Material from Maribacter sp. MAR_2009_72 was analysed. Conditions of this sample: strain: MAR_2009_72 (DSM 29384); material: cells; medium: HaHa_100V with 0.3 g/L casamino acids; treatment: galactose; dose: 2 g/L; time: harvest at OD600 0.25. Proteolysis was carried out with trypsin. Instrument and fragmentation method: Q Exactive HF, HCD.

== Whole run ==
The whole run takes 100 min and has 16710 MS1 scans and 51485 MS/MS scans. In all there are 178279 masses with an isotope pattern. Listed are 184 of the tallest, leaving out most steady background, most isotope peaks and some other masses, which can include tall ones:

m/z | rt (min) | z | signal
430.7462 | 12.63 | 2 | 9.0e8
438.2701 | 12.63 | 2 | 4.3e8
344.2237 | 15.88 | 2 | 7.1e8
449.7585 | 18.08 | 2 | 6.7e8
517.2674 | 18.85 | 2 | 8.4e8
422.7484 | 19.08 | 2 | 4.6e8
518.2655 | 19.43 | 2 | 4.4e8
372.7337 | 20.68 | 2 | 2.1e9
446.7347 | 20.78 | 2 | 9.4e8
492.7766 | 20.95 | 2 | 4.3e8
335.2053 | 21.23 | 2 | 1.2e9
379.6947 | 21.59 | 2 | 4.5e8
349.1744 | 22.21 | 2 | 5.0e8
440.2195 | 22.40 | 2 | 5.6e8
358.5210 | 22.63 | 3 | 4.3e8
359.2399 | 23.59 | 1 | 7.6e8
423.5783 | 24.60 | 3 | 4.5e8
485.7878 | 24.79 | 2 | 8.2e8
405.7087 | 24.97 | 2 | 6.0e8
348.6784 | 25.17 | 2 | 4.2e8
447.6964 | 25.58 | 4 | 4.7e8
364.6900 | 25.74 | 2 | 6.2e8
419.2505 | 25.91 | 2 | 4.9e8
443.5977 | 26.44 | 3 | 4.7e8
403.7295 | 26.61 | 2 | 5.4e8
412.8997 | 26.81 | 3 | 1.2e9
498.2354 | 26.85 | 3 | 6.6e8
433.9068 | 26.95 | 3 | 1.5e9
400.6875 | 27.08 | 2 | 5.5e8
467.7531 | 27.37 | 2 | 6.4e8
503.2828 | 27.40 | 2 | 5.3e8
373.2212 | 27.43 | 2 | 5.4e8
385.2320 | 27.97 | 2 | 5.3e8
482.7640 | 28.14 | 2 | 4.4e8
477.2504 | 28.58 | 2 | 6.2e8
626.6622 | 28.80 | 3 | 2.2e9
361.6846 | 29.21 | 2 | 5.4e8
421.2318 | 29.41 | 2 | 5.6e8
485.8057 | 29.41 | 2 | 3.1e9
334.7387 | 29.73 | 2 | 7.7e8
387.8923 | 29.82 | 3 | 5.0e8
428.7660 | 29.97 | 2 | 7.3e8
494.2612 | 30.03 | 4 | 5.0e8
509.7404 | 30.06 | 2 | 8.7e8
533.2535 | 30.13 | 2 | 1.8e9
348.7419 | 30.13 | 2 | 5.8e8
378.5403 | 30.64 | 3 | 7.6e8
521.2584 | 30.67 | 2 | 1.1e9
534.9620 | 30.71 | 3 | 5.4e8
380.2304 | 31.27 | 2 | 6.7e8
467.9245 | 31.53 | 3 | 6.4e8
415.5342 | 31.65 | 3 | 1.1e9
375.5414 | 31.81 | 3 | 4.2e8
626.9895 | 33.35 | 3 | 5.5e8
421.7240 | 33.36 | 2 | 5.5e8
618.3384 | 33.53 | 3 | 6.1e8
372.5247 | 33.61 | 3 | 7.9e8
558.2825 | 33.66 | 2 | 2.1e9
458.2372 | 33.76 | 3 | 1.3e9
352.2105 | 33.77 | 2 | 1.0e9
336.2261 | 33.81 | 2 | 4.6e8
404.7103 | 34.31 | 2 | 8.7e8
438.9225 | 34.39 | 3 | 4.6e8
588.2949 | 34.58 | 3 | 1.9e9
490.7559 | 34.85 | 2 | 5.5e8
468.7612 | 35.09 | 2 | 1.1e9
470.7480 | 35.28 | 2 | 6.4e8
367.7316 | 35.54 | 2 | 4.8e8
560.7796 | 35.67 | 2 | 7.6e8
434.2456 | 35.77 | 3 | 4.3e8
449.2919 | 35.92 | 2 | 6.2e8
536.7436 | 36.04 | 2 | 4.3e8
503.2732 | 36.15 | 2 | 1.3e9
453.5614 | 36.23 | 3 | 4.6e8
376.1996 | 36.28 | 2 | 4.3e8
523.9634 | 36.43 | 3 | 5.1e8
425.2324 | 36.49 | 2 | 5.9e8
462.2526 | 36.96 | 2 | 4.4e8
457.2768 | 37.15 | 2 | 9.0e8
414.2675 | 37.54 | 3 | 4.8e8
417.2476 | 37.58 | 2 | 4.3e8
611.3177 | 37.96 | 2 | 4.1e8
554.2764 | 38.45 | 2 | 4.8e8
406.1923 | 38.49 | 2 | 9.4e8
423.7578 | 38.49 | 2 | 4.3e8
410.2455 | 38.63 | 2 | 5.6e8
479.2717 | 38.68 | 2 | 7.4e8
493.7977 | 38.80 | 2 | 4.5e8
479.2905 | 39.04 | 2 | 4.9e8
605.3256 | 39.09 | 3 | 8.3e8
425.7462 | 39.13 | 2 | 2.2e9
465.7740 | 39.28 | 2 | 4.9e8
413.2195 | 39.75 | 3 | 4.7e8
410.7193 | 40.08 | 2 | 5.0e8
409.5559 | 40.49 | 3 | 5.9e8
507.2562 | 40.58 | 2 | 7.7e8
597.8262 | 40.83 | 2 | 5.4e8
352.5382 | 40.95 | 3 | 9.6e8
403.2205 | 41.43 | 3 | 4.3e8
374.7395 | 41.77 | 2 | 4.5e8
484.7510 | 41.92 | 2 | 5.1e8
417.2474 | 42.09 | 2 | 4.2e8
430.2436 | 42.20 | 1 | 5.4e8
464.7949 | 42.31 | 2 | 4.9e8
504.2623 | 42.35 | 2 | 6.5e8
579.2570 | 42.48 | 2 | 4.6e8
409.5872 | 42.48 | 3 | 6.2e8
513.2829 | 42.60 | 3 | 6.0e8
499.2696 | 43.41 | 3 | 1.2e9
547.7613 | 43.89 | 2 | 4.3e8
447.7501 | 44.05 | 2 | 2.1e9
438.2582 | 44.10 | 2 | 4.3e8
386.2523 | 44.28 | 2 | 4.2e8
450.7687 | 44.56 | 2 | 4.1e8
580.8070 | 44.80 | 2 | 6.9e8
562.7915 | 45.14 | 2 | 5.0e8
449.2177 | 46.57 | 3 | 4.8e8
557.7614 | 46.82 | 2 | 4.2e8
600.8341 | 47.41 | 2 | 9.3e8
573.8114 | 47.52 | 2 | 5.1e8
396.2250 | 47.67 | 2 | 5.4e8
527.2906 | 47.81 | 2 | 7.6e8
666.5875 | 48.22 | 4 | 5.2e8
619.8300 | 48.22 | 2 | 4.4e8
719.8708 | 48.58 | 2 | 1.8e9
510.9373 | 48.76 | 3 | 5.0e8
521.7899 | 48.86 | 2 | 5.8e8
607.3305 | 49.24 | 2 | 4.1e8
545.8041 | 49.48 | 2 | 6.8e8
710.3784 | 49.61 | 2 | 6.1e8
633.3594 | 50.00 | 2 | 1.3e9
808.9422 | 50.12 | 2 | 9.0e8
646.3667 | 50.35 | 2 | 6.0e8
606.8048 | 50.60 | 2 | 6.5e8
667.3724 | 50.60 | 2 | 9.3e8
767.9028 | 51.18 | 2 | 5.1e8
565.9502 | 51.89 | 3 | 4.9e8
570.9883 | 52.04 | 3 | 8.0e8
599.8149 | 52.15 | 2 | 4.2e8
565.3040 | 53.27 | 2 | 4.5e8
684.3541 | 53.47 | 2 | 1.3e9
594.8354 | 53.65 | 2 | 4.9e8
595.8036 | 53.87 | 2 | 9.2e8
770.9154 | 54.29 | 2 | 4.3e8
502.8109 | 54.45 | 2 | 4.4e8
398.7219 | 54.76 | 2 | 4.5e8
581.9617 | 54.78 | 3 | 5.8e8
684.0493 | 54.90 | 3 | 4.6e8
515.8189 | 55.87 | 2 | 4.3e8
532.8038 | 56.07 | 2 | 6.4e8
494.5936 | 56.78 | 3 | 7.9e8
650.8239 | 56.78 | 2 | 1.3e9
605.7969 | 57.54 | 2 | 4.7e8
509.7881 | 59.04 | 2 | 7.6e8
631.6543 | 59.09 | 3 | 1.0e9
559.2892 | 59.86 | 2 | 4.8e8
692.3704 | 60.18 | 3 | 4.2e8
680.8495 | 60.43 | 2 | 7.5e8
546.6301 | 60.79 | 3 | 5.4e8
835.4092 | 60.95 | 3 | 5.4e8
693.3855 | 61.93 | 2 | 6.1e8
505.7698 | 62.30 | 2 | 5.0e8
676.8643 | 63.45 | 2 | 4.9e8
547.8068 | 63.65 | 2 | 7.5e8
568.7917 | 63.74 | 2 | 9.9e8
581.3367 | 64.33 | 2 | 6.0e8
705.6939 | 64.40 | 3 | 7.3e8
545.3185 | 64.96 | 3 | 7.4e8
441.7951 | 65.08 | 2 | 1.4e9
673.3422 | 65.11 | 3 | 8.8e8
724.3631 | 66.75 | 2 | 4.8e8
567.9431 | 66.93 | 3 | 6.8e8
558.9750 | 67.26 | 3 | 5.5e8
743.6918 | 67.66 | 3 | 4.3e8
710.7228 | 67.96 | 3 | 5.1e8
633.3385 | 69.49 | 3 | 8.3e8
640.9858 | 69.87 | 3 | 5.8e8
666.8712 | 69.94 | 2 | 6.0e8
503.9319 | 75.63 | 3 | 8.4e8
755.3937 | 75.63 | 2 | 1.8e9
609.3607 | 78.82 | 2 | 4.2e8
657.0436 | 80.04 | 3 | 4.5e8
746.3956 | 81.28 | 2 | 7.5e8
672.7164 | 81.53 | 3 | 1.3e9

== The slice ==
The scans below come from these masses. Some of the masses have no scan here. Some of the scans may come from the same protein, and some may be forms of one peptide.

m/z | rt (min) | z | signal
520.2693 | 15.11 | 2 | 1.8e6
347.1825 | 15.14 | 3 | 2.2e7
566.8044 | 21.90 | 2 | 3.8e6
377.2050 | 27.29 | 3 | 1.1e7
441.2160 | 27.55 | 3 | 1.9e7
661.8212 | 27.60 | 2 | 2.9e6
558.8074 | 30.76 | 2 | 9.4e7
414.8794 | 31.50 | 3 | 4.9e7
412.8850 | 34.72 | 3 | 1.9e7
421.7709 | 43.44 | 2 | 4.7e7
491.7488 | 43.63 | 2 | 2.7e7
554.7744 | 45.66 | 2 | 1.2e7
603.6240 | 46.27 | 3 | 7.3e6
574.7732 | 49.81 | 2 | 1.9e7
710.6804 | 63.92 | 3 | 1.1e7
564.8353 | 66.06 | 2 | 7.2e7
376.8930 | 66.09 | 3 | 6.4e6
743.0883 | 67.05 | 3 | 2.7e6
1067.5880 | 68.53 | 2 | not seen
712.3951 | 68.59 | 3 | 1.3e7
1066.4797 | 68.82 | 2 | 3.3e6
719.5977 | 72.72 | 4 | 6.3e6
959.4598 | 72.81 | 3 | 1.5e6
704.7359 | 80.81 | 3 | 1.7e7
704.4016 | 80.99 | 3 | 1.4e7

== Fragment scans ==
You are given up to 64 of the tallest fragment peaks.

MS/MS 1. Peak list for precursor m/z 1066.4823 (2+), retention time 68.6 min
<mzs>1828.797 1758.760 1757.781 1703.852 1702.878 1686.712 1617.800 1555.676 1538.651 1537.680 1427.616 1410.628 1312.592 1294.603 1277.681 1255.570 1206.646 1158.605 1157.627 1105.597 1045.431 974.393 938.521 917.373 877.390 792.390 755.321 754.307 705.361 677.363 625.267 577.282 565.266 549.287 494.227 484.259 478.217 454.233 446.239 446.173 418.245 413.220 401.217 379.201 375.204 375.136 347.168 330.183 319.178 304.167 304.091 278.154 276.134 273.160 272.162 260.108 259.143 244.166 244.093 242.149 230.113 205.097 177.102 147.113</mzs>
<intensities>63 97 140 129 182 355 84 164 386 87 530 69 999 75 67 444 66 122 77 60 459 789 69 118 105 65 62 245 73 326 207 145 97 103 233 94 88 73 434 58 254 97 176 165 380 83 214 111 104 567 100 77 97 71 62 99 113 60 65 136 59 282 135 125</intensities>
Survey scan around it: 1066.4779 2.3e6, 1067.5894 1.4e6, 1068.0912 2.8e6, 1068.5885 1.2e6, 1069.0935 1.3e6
Peaks accounted for: -
Top hit: no reliable match

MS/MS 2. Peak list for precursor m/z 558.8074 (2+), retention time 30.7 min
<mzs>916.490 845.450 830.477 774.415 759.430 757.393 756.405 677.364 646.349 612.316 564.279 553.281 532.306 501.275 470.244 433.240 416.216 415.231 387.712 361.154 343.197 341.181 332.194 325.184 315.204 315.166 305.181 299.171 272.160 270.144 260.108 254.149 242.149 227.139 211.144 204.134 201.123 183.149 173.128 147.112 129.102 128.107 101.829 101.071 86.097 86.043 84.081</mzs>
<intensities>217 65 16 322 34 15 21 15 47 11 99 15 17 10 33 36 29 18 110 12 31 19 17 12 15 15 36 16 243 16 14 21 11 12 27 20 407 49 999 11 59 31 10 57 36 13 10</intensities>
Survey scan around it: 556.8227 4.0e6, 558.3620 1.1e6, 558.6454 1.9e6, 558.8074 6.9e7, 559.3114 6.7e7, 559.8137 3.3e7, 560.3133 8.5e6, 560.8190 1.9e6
Peaks accounted for:
147.112 y1+ +K
204.134 y2+ +G
305.181 y3+ +T
433.240 y4+ +Q
564.279 y5+ +M
677.364 y6+ +I
774.415 y7+ +P
387.712 y7++
845.450 y8+ +A
916.490 y9+ +A
201.123 b2+ +TV
272.160 b3+ +A
343.197 b4+ +A
129.102 y1-H2O+
415.231 y4-H2O+
416.216 y4-NH3+
756.405 y7-H2O+
757.393 y7-NH3+
254.149 b3-H2O+
325.184 b4-H2O+
173.128 a2+
315.204 a4+
183.149 PI-CO internal
211.144 PI internal
242.149 VAA internal
260.108 MQ internal
361.154 MQT internal
470.244 PIMQ internal
84.081 imm K-NH3
86.097 imm L/I
101.071 imm Q
Top hit: TVAAPIMQTGK
How sure: 0.99

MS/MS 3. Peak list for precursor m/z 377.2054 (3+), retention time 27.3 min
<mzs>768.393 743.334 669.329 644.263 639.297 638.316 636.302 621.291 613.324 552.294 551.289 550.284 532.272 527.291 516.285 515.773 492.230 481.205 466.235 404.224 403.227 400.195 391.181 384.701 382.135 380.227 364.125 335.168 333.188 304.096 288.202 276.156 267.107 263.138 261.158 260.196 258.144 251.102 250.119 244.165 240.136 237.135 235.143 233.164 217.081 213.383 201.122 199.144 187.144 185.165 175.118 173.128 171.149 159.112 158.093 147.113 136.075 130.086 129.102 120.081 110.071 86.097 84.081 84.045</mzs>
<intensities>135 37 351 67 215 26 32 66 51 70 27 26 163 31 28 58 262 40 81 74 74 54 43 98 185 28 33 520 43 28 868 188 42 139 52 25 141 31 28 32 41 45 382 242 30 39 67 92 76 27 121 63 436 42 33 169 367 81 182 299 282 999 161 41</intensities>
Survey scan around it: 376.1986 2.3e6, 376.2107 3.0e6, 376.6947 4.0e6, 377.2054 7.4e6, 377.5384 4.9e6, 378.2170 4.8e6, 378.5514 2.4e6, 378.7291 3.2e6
Peaks accounted for:
175.118 y1+ +R
288.202 y2+ +I
403.227 y3+ +D
532.272 y4+ +E
669.329 y5+ +H
335.168 y5++
768.393 y6+ +V
384.701 y6++
466.235 y7++ +Y
515.773 y8++ +V
199.144 b2+ +VV
158.093 y1-NH3+
171.149 a2+
235.143 VY-CO internal
237.135 VH internal
263.138 VY internal
267.107 HE internal
364.125 HED-H2O internal
382.135 HED internal
400.195 YVH internal
481.205 VHED internal
84.045 imm E-H2O
86.097 imm L/I
110.071 imm H
136.075 imm Y
Top hit: VVYVHEDIR
How sure: 0.99

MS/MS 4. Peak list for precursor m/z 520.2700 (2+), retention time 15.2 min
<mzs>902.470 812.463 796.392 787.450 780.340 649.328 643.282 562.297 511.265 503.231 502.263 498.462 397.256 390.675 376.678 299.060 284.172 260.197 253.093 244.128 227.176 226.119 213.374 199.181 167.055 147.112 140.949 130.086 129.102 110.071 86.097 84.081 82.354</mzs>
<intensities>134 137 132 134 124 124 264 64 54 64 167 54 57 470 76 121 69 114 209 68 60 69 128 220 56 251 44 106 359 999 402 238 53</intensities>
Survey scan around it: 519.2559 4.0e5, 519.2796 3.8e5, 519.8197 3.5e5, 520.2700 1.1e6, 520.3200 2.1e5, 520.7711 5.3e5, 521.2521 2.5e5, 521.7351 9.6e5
Peaks accounted for:
147.112 y1+ +K
260.197 y2+ +I
397.256 y3+ +H
787.450 y7+
902.470 y8+ +D
253.093 b2+ +HD
643.282 b6+
780.340 b7+ +H
390.675 b7++
129.102 y1-H2O+
130.086 y1-NH3+
511.265 p-H2O++
84.081 imm K-NH3
86.097 imm L/I
110.071 imm H
Top hit: HDGVYAHIK
How sure: 0.99

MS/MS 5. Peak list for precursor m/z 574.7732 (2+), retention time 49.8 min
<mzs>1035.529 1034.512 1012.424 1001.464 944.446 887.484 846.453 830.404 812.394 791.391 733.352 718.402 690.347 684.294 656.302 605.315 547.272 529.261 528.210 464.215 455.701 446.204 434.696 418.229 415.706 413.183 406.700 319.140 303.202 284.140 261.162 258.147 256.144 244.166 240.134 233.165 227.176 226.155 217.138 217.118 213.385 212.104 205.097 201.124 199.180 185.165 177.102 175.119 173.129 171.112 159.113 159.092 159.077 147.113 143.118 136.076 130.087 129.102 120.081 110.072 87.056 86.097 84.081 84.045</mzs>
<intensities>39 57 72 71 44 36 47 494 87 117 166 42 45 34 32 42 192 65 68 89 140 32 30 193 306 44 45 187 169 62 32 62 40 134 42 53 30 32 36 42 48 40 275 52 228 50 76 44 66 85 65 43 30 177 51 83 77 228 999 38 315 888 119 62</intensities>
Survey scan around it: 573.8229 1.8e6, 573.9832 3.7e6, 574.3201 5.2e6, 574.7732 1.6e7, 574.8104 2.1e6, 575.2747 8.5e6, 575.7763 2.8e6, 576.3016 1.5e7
Peaks accounted for:
147.113 y1+ +K
303.202 y3+ +GV
418.229 y4+ +D
547.272 y5+ +E
733.352 y6+ +W
830.404 y7+ +P
415.706 y7++
944.446 y8+ +N
1001.464 y9+ +G
205.097 b2+ +FG
319.140 b3+ +N
129.102 y1-H2O+
130.087 y1-NH3+
529.261 y5-H2O+
812.394 y7-H2O+
406.700 y7-H2O++
464.215 y8-NH3++
177.102 a2+
212.104 NP internal
256.144 PW-CO internal
284.140 PW internal
413.183 PWE internal
528.210 PWED internal
684.294 PWEDGV internal
84.045 imm E-H2O
84.081 imm K-NH3
87.056 imm N
120.081 imm F
159.092 imm W
Top hit: FGNPWEDGVK
How sure: 0.99

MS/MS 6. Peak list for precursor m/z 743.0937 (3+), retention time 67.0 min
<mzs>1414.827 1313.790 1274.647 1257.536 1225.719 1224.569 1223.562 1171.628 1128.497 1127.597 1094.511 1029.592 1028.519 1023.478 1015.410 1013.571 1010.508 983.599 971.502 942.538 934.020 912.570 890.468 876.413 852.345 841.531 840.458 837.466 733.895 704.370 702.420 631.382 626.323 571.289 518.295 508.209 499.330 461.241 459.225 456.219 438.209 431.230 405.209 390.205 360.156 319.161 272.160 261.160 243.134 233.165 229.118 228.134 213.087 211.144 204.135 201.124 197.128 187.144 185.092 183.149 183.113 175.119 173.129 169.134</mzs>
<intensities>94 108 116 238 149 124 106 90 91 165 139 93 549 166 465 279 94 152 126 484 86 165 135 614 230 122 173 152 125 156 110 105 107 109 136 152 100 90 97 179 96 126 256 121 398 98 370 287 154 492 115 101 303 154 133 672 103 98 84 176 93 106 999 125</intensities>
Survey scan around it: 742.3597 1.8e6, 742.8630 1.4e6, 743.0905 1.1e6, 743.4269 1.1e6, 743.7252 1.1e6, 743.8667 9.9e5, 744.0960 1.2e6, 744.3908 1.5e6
Peaks accounted for:
405.209 y4+
518.295 y5+ +I
631.382 y6+ +L
702.420 y7+ +A
1029.592 y10+ +DVL
1313.790 y13+ +GKV
1414.827 y14+ +T
837.466 y16++ +MQ
942.538 y18++ +PI
1013.571 y20++ +AA
201.124 b2+ +TV
272.160 b3+ +A
934.020 y18-NH3++
183.113 b2-H2O+
173.129 a2+
571.289 PIMQT internal
Top hit: TVAAPIMQTGKVDVLALIGNSK at M+1
How sure: 0.99

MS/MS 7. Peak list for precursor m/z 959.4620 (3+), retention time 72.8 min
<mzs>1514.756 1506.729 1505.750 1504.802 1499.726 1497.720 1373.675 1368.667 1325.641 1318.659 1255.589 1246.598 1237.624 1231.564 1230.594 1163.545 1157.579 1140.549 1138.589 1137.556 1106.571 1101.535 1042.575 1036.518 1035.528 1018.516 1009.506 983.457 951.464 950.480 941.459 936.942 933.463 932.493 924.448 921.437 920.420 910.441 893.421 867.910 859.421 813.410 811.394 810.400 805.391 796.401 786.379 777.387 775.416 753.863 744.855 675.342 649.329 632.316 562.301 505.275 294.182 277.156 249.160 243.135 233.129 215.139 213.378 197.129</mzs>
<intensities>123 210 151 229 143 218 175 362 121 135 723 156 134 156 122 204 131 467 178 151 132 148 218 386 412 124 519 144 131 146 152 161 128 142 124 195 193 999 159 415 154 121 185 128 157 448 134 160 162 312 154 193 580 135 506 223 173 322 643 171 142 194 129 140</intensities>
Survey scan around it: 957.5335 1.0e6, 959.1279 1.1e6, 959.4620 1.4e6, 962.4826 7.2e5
Peaks accounted for:
294.182 y2+ +FK
505.275 y4+ +PN
562.301 y5+ +G
649.329 y6+ +S
796.401 y7+ +F
910.441 y8+ +N
1009.506 y9+ +V
1140.549 y10+ +M
1255.589 y11+ +D
1368.667 y12+ +I
1497.720 y13+ +E
277.156 b2+ +YL
805.391 b6+
920.420 b7+ +D
1163.545 b9+ +KD
1506.729 b12+ +TLE
753.863 b12++
810.400 b13++ +I
867.910 b14++ +D
632.316 y6-NH3+
893.421 y8-NH3+
1246.598 b10-H2O+
744.855 b12-H2O++
924.448 b15-H2O++
249.160 a2+
197.129 TL-H2O internal
215.139 TL internal
243.135 LE internal
Top hit: YLYDHIDKDTLEIDMVNFSGPNFK at M+2
How sure: 0.99

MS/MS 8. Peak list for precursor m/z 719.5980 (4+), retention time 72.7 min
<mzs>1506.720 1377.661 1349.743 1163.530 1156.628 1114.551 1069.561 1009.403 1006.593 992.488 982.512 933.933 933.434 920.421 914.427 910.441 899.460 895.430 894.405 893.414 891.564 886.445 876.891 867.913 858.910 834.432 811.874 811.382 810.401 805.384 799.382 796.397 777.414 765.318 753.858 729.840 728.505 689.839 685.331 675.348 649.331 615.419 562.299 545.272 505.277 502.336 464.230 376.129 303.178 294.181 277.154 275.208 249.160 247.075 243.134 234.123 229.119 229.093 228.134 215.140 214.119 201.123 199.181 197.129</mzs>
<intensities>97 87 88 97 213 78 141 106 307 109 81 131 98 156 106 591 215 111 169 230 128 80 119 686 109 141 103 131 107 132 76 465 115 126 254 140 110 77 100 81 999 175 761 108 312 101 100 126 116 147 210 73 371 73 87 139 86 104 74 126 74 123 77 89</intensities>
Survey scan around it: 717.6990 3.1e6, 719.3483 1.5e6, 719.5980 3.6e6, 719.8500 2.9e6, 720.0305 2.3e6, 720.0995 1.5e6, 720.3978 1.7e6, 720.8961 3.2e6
Peaks accounted for:
294.181 y2+ +FK
505.277 y4+ +PN
562.299 y5+ +G
649.331 y6+ +S
796.397 y7+ +F
910.441 y8+ +N
277.154 b2+ +YL
805.384 b6+
920.421 b7+ +D
1163.530 b9+ +KD
1377.661 b11+ +TL
1506.720 b12+ +E
753.858 b12++
810.401 b13++ +I
867.913 b14++ +D
933.434 b15++ +M
545.272 y5-NH3+
893.414 y8-NH3+
992.488 y9-NH3+
858.910 b14-H2O++
249.160 a2+
197.129 TL-H2O internal
201.123 ID-CO internal
214.119 VN internal
215.140 TL internal
229.119 ID internal
243.134 LE internal
247.075 DM internal
933.933 b15++ M+1
Top hit: YLYDHIDKDTLEIDMVNFSGPNFK at M+1
How sure: 0.99

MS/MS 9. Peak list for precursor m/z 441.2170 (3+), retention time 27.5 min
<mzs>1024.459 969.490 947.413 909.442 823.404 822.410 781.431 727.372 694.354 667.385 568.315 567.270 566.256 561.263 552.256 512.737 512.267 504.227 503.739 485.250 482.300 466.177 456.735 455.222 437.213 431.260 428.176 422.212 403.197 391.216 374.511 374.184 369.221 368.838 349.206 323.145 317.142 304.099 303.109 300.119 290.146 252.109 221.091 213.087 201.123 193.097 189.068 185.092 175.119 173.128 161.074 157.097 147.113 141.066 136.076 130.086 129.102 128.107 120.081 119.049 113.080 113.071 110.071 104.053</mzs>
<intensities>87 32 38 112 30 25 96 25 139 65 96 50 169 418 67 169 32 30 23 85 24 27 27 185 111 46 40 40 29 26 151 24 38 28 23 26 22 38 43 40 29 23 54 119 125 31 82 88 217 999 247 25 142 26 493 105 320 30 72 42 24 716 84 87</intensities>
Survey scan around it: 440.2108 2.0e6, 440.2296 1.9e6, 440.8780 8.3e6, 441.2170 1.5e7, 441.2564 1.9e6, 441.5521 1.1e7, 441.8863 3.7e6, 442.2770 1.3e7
Peaks accounted for:
175.119 y1+ +R
290.146 y2+ +D
437.213 y3+ +F
566.256 y4+ +E
694.354 y5+ +K
822.410 y6+ +Q
909.442 y7+ +S
455.222 y7++
1024.459 y8+ +D
512.737 y8++
561.263 y9++ +P
374.511 y9+++
201.123 b2+ +SL
403.197 y6-NH3++
503.739 y8-H2O++
504.227 y8-NH3++
552.256 y9-H2O++
173.128 a2+
185.092 PD-CO internal
213.087 PD internal
300.119 PDS internal
428.176 PDSQ internal
120.081 imm F
Top hit: SLPDSQKEFDR
How sure: 0.99

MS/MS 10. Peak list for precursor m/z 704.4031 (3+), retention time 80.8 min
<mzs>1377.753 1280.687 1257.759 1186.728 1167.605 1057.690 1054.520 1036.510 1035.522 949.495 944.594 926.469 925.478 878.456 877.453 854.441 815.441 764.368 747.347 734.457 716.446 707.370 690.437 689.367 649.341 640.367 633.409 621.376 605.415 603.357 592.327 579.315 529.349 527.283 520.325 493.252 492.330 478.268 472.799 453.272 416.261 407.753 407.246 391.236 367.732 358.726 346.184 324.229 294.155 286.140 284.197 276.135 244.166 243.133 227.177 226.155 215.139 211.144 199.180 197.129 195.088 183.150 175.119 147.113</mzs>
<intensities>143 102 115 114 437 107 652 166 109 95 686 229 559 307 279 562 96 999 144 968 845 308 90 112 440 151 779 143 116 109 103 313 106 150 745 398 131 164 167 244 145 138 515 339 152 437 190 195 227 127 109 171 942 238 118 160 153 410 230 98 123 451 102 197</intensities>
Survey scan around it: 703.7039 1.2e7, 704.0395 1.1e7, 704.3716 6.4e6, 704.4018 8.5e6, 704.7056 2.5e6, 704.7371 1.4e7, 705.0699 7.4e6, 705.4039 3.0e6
Peaks accounted for:
147.113 y1+ +K
244.166 y2+ +P
391.236 y3+ +F
478.268 y4+ +S
579.315 y5+ +T
707.370 y6+ +Q
854.441 y7+ +F
925.478 y8+ +A
1054.520 y9+ +E
1167.605 y10+ +L
1280.687 y11+ +L
1377.753 y12+ +P
689.367 y12++
195.088 b2+ +HG
294.155 b3+ +V
407.246 b4+ +L
520.325 b5+ +L
633.409 b6+ +I
734.457 b7+ +T
367.732 b7++
416.261 b8++ +P
944.594 b9+ +L
472.799 b9++
1057.690 b10+ +L
529.349 b10++
1186.728 b11+ +E
1257.759 b12+ +A
226.155 y2-H2O+
1036.510 y9-H2O+
716.446 b7-H2O+
358.726 b7-H2O++
492.330 a5+
605.415 a6+
183.150 PL-CO internal
197.129 IT-H2O internal
199.180 LL-CO internal
211.144 PL internal
215.139 IT internal
227.177 LL internal
243.133 LE internal
276.135 FQ internal
324.229 PLL internal
453.272 PLLE internal
Top hit: HGVLLITPLLEAFQTSFPK
How sure: 0.99

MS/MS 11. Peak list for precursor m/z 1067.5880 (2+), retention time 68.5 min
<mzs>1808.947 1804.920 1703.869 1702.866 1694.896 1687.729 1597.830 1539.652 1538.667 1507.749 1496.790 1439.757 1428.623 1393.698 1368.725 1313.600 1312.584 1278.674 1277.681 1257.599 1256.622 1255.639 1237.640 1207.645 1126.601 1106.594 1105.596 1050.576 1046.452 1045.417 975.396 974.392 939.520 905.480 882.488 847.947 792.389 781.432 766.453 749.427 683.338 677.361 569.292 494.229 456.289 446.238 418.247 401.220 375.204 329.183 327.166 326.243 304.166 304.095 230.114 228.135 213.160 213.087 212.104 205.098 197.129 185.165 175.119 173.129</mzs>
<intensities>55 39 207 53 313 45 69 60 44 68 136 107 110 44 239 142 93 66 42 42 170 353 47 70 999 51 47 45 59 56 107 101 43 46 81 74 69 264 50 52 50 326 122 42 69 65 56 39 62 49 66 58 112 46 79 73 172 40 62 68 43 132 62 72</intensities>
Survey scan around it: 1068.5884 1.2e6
Peaks accounted for:
175.119 y1+ +R
456.289 y4+ +PLA
781.432 y7+ +PNN
882.488 y8+ +T
1126.601 y10+ +PF
1255.639 y11+ +E
1368.725 y12+ +L
1439.757 y13+ +A
1496.790 y14+ +G
1597.830 y15+ +T
1694.896 y16+ +P
847.947 y16++
1808.947 y17+ +N
213.160 b2+ +VI
326.243 b3+ +L
766.453 b8+
1237.640 y11-H2O+
749.427 b8-NH3+
185.165 a2+
212.104 NP internal
228.135 LN internal
230.114 TGA internal
327.166 PTGA internal
569.292 PTGALE internal
Top hit: VILNPTGALEPFTPNNPLAR
How sure: 0.99

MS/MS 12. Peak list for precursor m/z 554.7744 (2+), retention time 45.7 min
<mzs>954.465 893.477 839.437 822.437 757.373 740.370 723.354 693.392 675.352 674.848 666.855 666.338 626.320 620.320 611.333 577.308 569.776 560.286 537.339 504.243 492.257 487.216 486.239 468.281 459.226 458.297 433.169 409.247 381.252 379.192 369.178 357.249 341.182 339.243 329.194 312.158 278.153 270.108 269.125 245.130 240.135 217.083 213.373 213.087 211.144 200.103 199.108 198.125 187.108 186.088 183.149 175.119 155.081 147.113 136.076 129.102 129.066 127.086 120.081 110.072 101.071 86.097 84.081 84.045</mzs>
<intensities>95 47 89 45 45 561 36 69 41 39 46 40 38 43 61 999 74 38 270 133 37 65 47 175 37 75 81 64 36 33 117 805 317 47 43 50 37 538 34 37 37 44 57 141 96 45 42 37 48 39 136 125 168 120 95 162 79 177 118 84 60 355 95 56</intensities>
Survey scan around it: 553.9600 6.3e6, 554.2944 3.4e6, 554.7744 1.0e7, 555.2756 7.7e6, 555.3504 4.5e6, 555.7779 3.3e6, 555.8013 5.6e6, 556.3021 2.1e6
Peaks accounted for:
175.119 y1+ +R
577.308 y5+
740.370 y6+ +Y
839.437 y7+ +V
954.465 y8+ +D
155.081 b2+ +GP
270.108 b3+ +D
369.178 b4+ +V
560.286 y5-NH3+
127.086 a2+
341.182 a4+
312.158 PDV internal
120.081 imm F
136.076 imm Y
Top hit: GPDVYPFTGR
How sure: 0.99
Further peaks fit a co-eluting peptide: AGANPIAYFHQYPGR, charge 3, m/z 554.61; its peaks: b2+ 129.066, b3+ 200.103, y3+ 329.194, y4+ 492.257, y6+ 757.373

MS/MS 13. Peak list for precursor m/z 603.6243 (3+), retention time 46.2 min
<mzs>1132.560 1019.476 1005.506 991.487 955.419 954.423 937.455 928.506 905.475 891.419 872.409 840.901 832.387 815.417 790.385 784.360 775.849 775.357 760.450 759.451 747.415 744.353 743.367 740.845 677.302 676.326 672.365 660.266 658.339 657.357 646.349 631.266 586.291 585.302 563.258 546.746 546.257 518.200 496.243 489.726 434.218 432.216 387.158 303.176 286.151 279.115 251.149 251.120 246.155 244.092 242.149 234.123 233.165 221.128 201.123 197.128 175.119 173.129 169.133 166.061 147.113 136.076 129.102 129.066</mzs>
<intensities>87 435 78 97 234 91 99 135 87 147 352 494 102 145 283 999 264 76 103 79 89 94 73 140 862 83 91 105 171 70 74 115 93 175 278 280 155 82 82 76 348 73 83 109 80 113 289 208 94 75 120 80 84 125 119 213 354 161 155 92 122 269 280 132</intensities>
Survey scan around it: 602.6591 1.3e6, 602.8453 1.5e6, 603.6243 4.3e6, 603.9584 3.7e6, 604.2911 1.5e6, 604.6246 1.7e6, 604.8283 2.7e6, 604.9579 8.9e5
Peaks accounted for:
175.119 y1+ +R
303.176 y2+ +Q
434.218 y3+ +M
563.258 y4+ +E
677.302 y5+ +N
790.385 y6+ +L
937.455 y7+ +F
676.326 y10++ +REQ[+0.9840]
740.845 y11++ +E
784.360 y12++ +S
840.901 y13++ +L
129.066 b2+ +GA
242.149 b3+ +L
743.367 b7+
872.409 b8+ +Q[+0.9840]
1019.476 b9+ +F
1132.560 b10+ +L
286.151 y2-NH3+
775.357 y12-H2O++
775.849 y12-NH3++
832.387 y13-NH3++
991.487 a9+
173.129 LS-CO internal
201.123 LS internal
244.092 NE internal
Top hit: GALSEREQ[+0.9840]FLNEMQR
How sure: 0.98

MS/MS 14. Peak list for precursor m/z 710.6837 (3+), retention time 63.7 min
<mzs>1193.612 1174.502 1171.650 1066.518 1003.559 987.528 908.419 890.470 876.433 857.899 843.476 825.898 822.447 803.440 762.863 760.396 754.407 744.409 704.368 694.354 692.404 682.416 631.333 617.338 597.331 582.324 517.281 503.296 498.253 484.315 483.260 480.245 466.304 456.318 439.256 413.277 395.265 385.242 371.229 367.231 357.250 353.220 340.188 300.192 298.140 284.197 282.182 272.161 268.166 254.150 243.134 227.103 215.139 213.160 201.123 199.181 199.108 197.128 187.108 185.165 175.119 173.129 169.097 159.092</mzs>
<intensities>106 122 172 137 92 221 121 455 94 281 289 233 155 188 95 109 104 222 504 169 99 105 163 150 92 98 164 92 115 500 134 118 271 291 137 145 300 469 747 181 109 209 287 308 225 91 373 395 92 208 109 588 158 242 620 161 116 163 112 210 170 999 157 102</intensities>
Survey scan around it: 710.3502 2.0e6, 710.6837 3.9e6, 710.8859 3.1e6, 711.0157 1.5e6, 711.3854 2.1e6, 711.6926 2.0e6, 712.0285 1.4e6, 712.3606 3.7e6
Peaks accounted for:
175.119 y1+ +R
822.447 y6+
1066.518 y8+ +ED
762.863 y12++
201.123 b2+ +TV
173.129 a2+
Top hit: TVEYIEDTIEDYKQLDR
How sure: 0.75
Could also be: TVITPFM[+15.9949]ADEWKGFESVR at M+1 (0.10)
Different peptides fit this precursor.

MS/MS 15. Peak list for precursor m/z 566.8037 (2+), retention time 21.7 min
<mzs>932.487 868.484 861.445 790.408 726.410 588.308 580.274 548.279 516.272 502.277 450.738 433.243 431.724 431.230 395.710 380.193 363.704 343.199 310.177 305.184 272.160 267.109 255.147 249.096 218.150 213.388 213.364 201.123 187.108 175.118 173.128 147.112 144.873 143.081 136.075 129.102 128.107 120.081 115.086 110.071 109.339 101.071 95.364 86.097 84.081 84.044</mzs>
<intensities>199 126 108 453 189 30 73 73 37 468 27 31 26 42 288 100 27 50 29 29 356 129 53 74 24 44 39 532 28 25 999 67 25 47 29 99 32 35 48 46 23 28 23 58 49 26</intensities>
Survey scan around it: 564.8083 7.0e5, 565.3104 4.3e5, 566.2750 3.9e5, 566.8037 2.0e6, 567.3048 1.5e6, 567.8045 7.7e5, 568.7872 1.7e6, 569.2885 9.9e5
Compared with scan 2, this peptide measures about 15.99 Da heavier. Recurring here: scan 2's b2+, b3+, b4+, y1+, y3+ and y4+. Moved by the same mass, divided by the ion's charge: that scan's y5+ to 580.274, y7+ to 790.408, y7++ to 395.710, y8+ to 861.445, y9+ to 932.487.
Peaks accounted for:
147.112 y1+ +K
305.184 y3+ +TG
433.243 y4+ +Q
580.274 y5+ +M[+15.9949]
790.408 y7+ +PI
395.710 y7++
861.445 y8+ +A
431.230 y8++
932.487 y9+ +A
516.272 y10++ +V
201.123 b2+ +TV
272.160 b3+ +A
343.199 b4+ +A
129.102 y1-H2O+
187.108 y2-NH3+
726.410 y7-CH4SO+
868.484 y9-CH4SO+
173.128 a2+
115.086 AA-CO internal
143.081 AA internal
84.044 imm Q-NH3
84.081 imm K-NH3
86.097 imm L/I
101.071 imm Q
Top hit: TVAAPIM[+15.9949]QTGK
How sure: 0.99

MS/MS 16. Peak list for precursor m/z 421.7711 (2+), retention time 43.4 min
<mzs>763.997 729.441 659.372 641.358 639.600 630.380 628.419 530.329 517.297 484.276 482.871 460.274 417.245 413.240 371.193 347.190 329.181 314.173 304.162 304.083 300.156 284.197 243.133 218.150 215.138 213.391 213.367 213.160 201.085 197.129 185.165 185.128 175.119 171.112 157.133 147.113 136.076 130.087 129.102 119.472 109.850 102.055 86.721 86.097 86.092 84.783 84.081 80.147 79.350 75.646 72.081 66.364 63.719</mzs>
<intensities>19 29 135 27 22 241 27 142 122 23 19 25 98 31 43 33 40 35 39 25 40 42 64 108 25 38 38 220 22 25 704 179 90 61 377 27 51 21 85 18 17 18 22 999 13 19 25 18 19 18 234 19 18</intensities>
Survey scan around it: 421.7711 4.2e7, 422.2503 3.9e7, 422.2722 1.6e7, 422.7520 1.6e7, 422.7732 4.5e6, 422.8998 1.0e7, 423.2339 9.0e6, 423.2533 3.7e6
Peaks accounted for:
147.113 y1+ +K
218.150 y2+ +A
347.190 y3+ +E
460.274 y4+ +L
517.297 y5+ +G
630.380 y6+ +L
729.441 y7+ +V
213.160 b2+ +LV
129.102 y1-H2O+
130.087 y1-NH3+
329.181 y3-H2O+
185.165 a2+
171.112 LG internal
201.085 EA internal
215.138 LE-CO internal
243.133 LE internal
284.197 LGL internal
300.156 GLE internal
314.173 LEA internal
371.193 GLEA internal
413.240 LGLE internal
72.081 imm V
84.081 imm K-NH3
86.097 imm L/I
102.055 imm E
Top hit: LVLGLEAK
How sure: 0.99

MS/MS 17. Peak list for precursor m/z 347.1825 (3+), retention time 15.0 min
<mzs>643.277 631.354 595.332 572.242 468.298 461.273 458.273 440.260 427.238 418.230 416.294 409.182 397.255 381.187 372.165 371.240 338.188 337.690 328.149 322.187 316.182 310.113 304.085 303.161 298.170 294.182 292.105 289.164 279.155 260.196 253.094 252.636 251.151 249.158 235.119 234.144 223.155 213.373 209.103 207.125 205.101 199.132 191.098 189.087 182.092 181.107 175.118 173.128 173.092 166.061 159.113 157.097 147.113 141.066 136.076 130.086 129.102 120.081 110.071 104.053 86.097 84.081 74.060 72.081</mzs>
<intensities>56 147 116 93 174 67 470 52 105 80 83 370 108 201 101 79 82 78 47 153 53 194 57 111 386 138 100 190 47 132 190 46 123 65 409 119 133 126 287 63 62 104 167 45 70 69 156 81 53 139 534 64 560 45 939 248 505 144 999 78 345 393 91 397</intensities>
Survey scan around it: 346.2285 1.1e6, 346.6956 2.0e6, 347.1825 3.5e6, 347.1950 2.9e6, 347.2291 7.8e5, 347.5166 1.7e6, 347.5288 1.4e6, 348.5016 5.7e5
The same neutral mass as scan 4, at another charge and at about the same time. Shared peaks include scan 4's b2+, b6+, y1+, y2+ and y3+.
Peaks accounted for:
147.113 y1+ +K
74.060 y1++
260.196 y2+ +I
397.255 y3+ +H
199.132 y3++
468.298 y4+ +A
631.354 y5+ +Y
316.182 y5++
253.094 b2+ +HD
310.113 b3+ +G
409.182 b4+ +V
572.242 b5+ +Y
643.277 b6+ +A
129.102 y1-H2O+
130.086 y1-NH3+
292.105 b3-H2O+
381.187 a4+
157.097 GV internal
181.107 AH-CO internal
209.103 AH internal
223.155 HI-CO internal
251.151 HI internal
322.187 AHI internal
372.165 YAH internal
72.081 imm V
84.081 imm K-NH3
86.097 imm L/I
110.071 imm H
136.076 imm Y
Top hit: HDGVYAHIK
How sure: 0.99

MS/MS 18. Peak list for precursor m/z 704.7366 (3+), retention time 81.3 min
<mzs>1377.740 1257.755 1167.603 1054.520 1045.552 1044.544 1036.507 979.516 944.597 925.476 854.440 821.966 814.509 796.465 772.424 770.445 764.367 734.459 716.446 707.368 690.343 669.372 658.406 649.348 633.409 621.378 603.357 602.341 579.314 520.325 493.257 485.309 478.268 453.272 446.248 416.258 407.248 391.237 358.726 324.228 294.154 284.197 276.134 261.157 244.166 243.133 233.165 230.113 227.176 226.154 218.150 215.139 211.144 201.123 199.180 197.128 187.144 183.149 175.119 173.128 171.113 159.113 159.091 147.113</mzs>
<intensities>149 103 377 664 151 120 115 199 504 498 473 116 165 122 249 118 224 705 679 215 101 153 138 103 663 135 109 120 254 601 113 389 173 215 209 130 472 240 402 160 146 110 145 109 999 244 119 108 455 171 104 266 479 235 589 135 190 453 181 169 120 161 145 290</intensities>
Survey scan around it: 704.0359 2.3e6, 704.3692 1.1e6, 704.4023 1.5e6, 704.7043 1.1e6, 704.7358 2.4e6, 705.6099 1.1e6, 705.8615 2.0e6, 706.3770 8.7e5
Peaks accounted for:
147.113 y1+ +K
244.166 y2+ +P
391.237 y3+ +F
478.268 y4+ +S
579.314 y5+ +T
707.368 y6+ +Q
854.440 y7+ +F
925.476 y8+ +A
1054.520 y9+ +E
1167.603 y10+ +L
1377.740 y12+ +PL
294.154 b3+ +HGV
520.325 b5+ +LL
633.409 b6+ +I
734.459 b7+ +T
416.258 b8++ +P
944.597 b9+ +L
1257.755 b12+ +LEA
226.154 y2-H2O+
690.343 y6-NH3+
1036.507 y9-H2O+
716.446 b7-H2O+
358.726 b7-H2O++
183.149 PL-CO internal
187.144 IT-CO internal
197.128 IT-H2O internal
199.180 LL-CO internal
211.144 PL internal
215.139 IT internal
227.176 LL internal
230.113 QT internal
243.133 LE internal
276.134 FQ internal
324.228 PLL internal
453.272 PLLE internal
Top hit: HGVLLITPLLEAFQTSFPK at M+1
How sure: 0.99

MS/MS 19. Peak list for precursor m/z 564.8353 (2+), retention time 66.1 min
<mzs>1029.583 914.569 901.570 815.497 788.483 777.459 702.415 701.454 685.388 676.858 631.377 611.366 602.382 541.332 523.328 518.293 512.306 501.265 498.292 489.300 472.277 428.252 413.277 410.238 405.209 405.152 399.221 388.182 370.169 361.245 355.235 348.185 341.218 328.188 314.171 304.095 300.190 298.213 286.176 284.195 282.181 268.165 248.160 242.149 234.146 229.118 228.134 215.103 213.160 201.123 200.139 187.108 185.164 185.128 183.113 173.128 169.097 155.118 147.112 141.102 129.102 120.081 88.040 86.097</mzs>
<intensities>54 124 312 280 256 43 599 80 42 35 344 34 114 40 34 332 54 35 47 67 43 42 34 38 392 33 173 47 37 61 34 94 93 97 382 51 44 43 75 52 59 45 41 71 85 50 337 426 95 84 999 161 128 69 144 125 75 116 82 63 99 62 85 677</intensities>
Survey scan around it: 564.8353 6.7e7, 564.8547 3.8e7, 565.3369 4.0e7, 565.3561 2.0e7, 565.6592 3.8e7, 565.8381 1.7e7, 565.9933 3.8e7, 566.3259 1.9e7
Peaks accounted for:
147.112 y1+ +K
234.146 y2+ +S
348.185 y3+ +N
405.209 y4+ +G
518.293 y5+ +I
631.377 y6+ +L
702.415 y7+ +A
815.497 y8+ +L
914.569 y9+ +V
215.103 b2+ +VD
314.171 b3+ +V
498.292 b5+ +LA
129.102 y1-H2O+
388.182 y4-NH3+
501.265 y5-NH3+
685.388 y7-NH3+
187.108 a2+
286.176 a3+
185.128 LA internal
185.164 VL-CO internal
213.160 VL internal
284.195 VLA internal
298.213 LAL internal
328.188 DVL internal
355.235 ALIG internal
399.221 DVLA internal
86.097 imm L/I
88.040 imm D
Top hit: VDVLALIGNSK
How sure: 0.99

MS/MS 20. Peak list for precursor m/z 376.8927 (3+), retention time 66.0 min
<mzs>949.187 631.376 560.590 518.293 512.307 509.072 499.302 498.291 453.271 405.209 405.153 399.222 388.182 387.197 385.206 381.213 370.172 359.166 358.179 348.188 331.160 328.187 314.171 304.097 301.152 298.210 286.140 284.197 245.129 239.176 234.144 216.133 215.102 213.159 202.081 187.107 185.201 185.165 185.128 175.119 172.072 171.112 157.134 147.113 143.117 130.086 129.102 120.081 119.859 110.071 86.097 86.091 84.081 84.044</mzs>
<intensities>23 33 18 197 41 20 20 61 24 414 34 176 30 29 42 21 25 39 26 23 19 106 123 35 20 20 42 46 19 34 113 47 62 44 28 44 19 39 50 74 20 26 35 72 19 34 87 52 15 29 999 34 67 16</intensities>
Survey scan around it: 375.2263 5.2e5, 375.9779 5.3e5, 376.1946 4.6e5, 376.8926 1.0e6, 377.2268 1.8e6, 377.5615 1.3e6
Same neutral mass as scan 19, at another charge and at about the same time. Shared peaks include that scan's b3+, b5+, y1+, y2+, y3+, y4+, y5+ and y6+.
Peaks accounted for:
147.113 y1+ +K
234.144 y2+ +S
348.188 y3+ +N
405.209 y4+ +G
518.293 y5+ +I
631.376 y6+ +L
215.102 b2+ +VD
314.171 b3+ +V
498.291 b5+ +LA
129.102 y1-H2O+
130.086 y1-NH3+
216.133 y2-H2O+
331.160 y3-NH3+
387.197 y4-H2O+
388.182 y4-NH3+
187.107 a2+
143.117 IG-CO internal
157.134 LA-CO internal
171.112 IG internal
172.072 GN internal
185.128 LA internal
185.165 VL-CO internal
202.081 NS internal
213.159 VL internal
284.197 VLA internal
298.210 LAL internal
328.187 DVL internal
399.222 DVLA internal
84.081 imm K-NH3
86.097 imm L/I
Top hit: VDVLALIGNSK
How sure: 0.99

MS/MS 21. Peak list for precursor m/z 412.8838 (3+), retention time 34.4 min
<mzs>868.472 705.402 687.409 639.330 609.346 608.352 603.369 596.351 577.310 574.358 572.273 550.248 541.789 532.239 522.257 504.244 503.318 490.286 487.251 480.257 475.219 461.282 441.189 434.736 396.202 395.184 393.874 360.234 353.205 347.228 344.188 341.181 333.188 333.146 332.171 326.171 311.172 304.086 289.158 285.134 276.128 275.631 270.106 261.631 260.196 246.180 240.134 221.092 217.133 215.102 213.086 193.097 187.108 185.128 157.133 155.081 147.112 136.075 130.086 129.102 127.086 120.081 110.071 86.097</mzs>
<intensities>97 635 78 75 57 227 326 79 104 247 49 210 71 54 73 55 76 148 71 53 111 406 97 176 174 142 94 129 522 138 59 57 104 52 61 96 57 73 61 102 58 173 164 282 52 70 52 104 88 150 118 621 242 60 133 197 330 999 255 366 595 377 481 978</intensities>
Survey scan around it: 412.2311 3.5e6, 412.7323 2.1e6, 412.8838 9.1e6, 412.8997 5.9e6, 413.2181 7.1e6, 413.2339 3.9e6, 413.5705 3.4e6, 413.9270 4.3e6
Compared with scan 12, the neutral mass is about 128.10 Da heavier. Recurring here: that scan's b2+ and b3+. Moved by the same mass: that scan's y5+ to 705.402 (y6+ here), y6+ to 868.472 (y7+ here).
Peaks accounted for:
147.112 y1+ +K
360.234 y3+ +GR
461.282 y4+ +T
608.352 y5+ +F
705.402 y6+ +P
353.205 y6++
868.472 y7+ +Y
434.736 y7++
541.789 y9++ +DV
393.874 y10+++ +P
155.081 b2+ +GP
270.106 b3+ +D
532.239 b5+ +VY
129.102 y1-H2O+
130.086 y1-NH3+
127.086 a2+
504.244 a5+
187.108 DV-CO internal
213.086 PD internal
215.102 DV internal
475.219 PDVY internal
572.273 PDVYP internal
120.081 imm F
136.075 imm Y
Top hit: GPDVYPFTGRK
How sure: 0.99

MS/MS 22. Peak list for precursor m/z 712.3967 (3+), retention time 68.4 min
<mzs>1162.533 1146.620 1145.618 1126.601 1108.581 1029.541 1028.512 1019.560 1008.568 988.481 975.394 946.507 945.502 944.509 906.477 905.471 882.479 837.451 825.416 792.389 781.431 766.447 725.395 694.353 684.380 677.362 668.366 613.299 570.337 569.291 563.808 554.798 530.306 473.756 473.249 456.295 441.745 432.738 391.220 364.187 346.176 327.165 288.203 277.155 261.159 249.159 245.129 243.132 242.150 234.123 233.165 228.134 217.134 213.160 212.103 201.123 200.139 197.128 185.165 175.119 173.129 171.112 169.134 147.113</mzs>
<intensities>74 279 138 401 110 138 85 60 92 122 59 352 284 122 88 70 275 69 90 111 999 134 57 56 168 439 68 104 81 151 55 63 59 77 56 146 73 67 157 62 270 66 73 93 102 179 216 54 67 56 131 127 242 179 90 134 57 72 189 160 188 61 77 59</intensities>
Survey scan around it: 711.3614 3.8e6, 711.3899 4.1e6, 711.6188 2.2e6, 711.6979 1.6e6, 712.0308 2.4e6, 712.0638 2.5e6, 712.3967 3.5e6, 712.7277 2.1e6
Peaks accounted for:
175.119 y1+ +R
456.295 y4+ +PLA
570.337 y5+ +N
684.380 y6+ +N
781.431 y7+ +P
391.220 y7++
882.479 y8+ +T
441.745 y8++
1029.541 y9+ +F
1126.601 y10+ +P
563.808 y10++
213.160 b2+ +VI
766.447 b8+
1008.568 b10+ +LE
277.155 y5-NH3++
432.738 y8-H2O++
1108.581 y10-H2O+
554.798 y10-H2O++
185.165 a2+
242.150 GAL internal
327.165 PTGA internal
346.176 PFT internal
569.291 PTGALE internal
Top hit: VILNPTGALEPFTPNNPLAR at M+1
How sure: 0.99

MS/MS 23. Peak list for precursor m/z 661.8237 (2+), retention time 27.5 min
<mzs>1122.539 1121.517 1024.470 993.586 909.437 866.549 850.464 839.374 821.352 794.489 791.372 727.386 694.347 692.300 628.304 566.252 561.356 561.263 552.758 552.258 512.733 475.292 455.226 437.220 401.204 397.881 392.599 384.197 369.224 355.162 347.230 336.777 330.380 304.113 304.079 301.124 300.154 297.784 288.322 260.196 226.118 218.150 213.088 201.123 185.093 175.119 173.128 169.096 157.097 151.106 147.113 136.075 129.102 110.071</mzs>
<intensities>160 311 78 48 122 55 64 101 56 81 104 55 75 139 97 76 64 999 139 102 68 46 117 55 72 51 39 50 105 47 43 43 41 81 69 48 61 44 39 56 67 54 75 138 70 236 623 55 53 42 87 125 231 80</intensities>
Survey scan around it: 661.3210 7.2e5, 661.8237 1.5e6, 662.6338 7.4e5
Peaks accounted for:
175.119 y1+ +R
437.220 y3+ +FD
566.252 y4+ +E
694.347 y5+ +K
909.437 y7+ +SQ
455.226 y7++
1024.470 y8+ +D
512.733 y8++
1121.517 y9+ +P
561.263 y9++
201.123 b2+ +SL
628.304 b6+
552.258 y9-H2O++
552.758 y9-NH3++
173.128 a2+
185.093 PD-CO internal
213.088 PD internal
Top hit: SLPDSQKEFDR at M+1
How sure: 0.99

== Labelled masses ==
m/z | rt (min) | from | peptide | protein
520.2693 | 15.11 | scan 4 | HDGVYAHIK | Glyceraldehyde-3-phosphate dehydrogenase (NADP+) (A0A1H4R2S0)
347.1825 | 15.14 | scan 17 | HDGVYAHIK | Glyceraldehyde-3-phosphate dehydrogenase (NADP+) (A0A1H4R2S0)
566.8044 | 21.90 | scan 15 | TVAAPIM[+15.9949]QTGK | Glyceraldehyde-3-phosphate dehydrogenase (NADP+) (A0A1H4R2S0)
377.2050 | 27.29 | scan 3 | VVYVHEDIR | Glyceraldehyde-3-phosphate dehydrogenase (NADP+) (A0A1H4R2S0)
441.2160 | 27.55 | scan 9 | SLPDSQKEFDR | Glyceraldehyde-3-phosphate dehydrogenase (NADP+) (A0A1H4R2S0)
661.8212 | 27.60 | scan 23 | SLPDSQKEFDR at M+1 | Glyceraldehyde-3-phosphate dehydrogenase (NADP+) (A0A1H4R2S0)
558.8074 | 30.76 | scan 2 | TVAAPIMQTGK | Glyceraldehyde-3-phosphate dehydrogenase (NADP+) (A0A1H4R2S0)
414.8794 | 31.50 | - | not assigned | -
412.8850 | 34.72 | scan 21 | GPDVYPFTGRK | Glyceraldehyde-3-phosphate dehydrogenase (NADP+) (A0A1H4R2S0)
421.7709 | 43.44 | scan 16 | LVLGLEAK | Glyceraldehyde-3-phosphate dehydrogenase (NADP+) (A0A1H4R2S0)
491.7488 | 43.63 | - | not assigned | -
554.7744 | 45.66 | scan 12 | GPDVYPFTGR | Glyceraldehyde-3-phosphate dehydrogenase (NADP+) (A0A1H4R2S0)
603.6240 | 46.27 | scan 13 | GALSEREQ[+0.9840]FLNEMQR | -
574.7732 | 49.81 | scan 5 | FGNPWEDGVK | Glyceraldehyde-3-phosphate dehydrogenase (NADP+) (A0A1H4R2S0)
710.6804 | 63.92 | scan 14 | TVEYIEDTIEDYKQLDR (uncertain) | Glyceraldehyde-3-phosphate dehydrogenase (NADP+) (A0A1H4R2S0), if the peptide is right
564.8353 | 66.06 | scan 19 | VDVLALIGNSK | Glyceraldehyde-3-phosphate dehydrogenase (NADP+) (A0A1H4R2S0)
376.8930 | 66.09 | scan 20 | VDVLALIGNSK | Glyceraldehyde-3-phosphate dehydrogenase (NADP+) (A0A1H4R2S0)
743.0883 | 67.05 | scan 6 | TVAAPIMQTGKVDVLALIGNSK at M+1 | Glyceraldehyde-3-phosphate dehydrogenase (NADP+) (A0A1H4R2S0)
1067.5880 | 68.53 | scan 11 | VILNPTGALEPFTPNNPLAR | -
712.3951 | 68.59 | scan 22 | VILNPTGALEPFTPNNPLAR at M+1 | -
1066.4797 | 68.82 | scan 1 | not assigned | -
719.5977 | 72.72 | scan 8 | YLYDHIDKDTLEIDMVNFSGPNFK at M+1 | -
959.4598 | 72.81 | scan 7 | YLYDHIDKDTLEIDMVNFSGPNFK at M+2 | -
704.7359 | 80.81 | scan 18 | HGVLLITPLLEAFQTSFPK at M+1 | Glyceraldehyde-3-phosphate dehydrogenase (NADP+) (A0A1H4R2S0)
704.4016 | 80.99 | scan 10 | HGVLLITPLLEAFQTSFPK | Glyceraldehyde-3-phosphate dehydrogenase (NADP+) (A0A1H4R2S0)

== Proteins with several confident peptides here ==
- Scans 2, 3, 4, 5, 6, 9, 10, 12, 15, 16, 17, 18, 19, 20, 21 and 23: 11 peptides of Glyceraldehyde-3-phosphate dehydrogenase (NADP+) (SAMN05192540_2746, A0A1H4R2S0, Maribacter dokdonensis). These scans cover residues 118-128, 153-161, 202-220, 232-253, 270-277, 312-320, 336-345 and 466-476 of its 528 residues. Scan 14 may belong here too.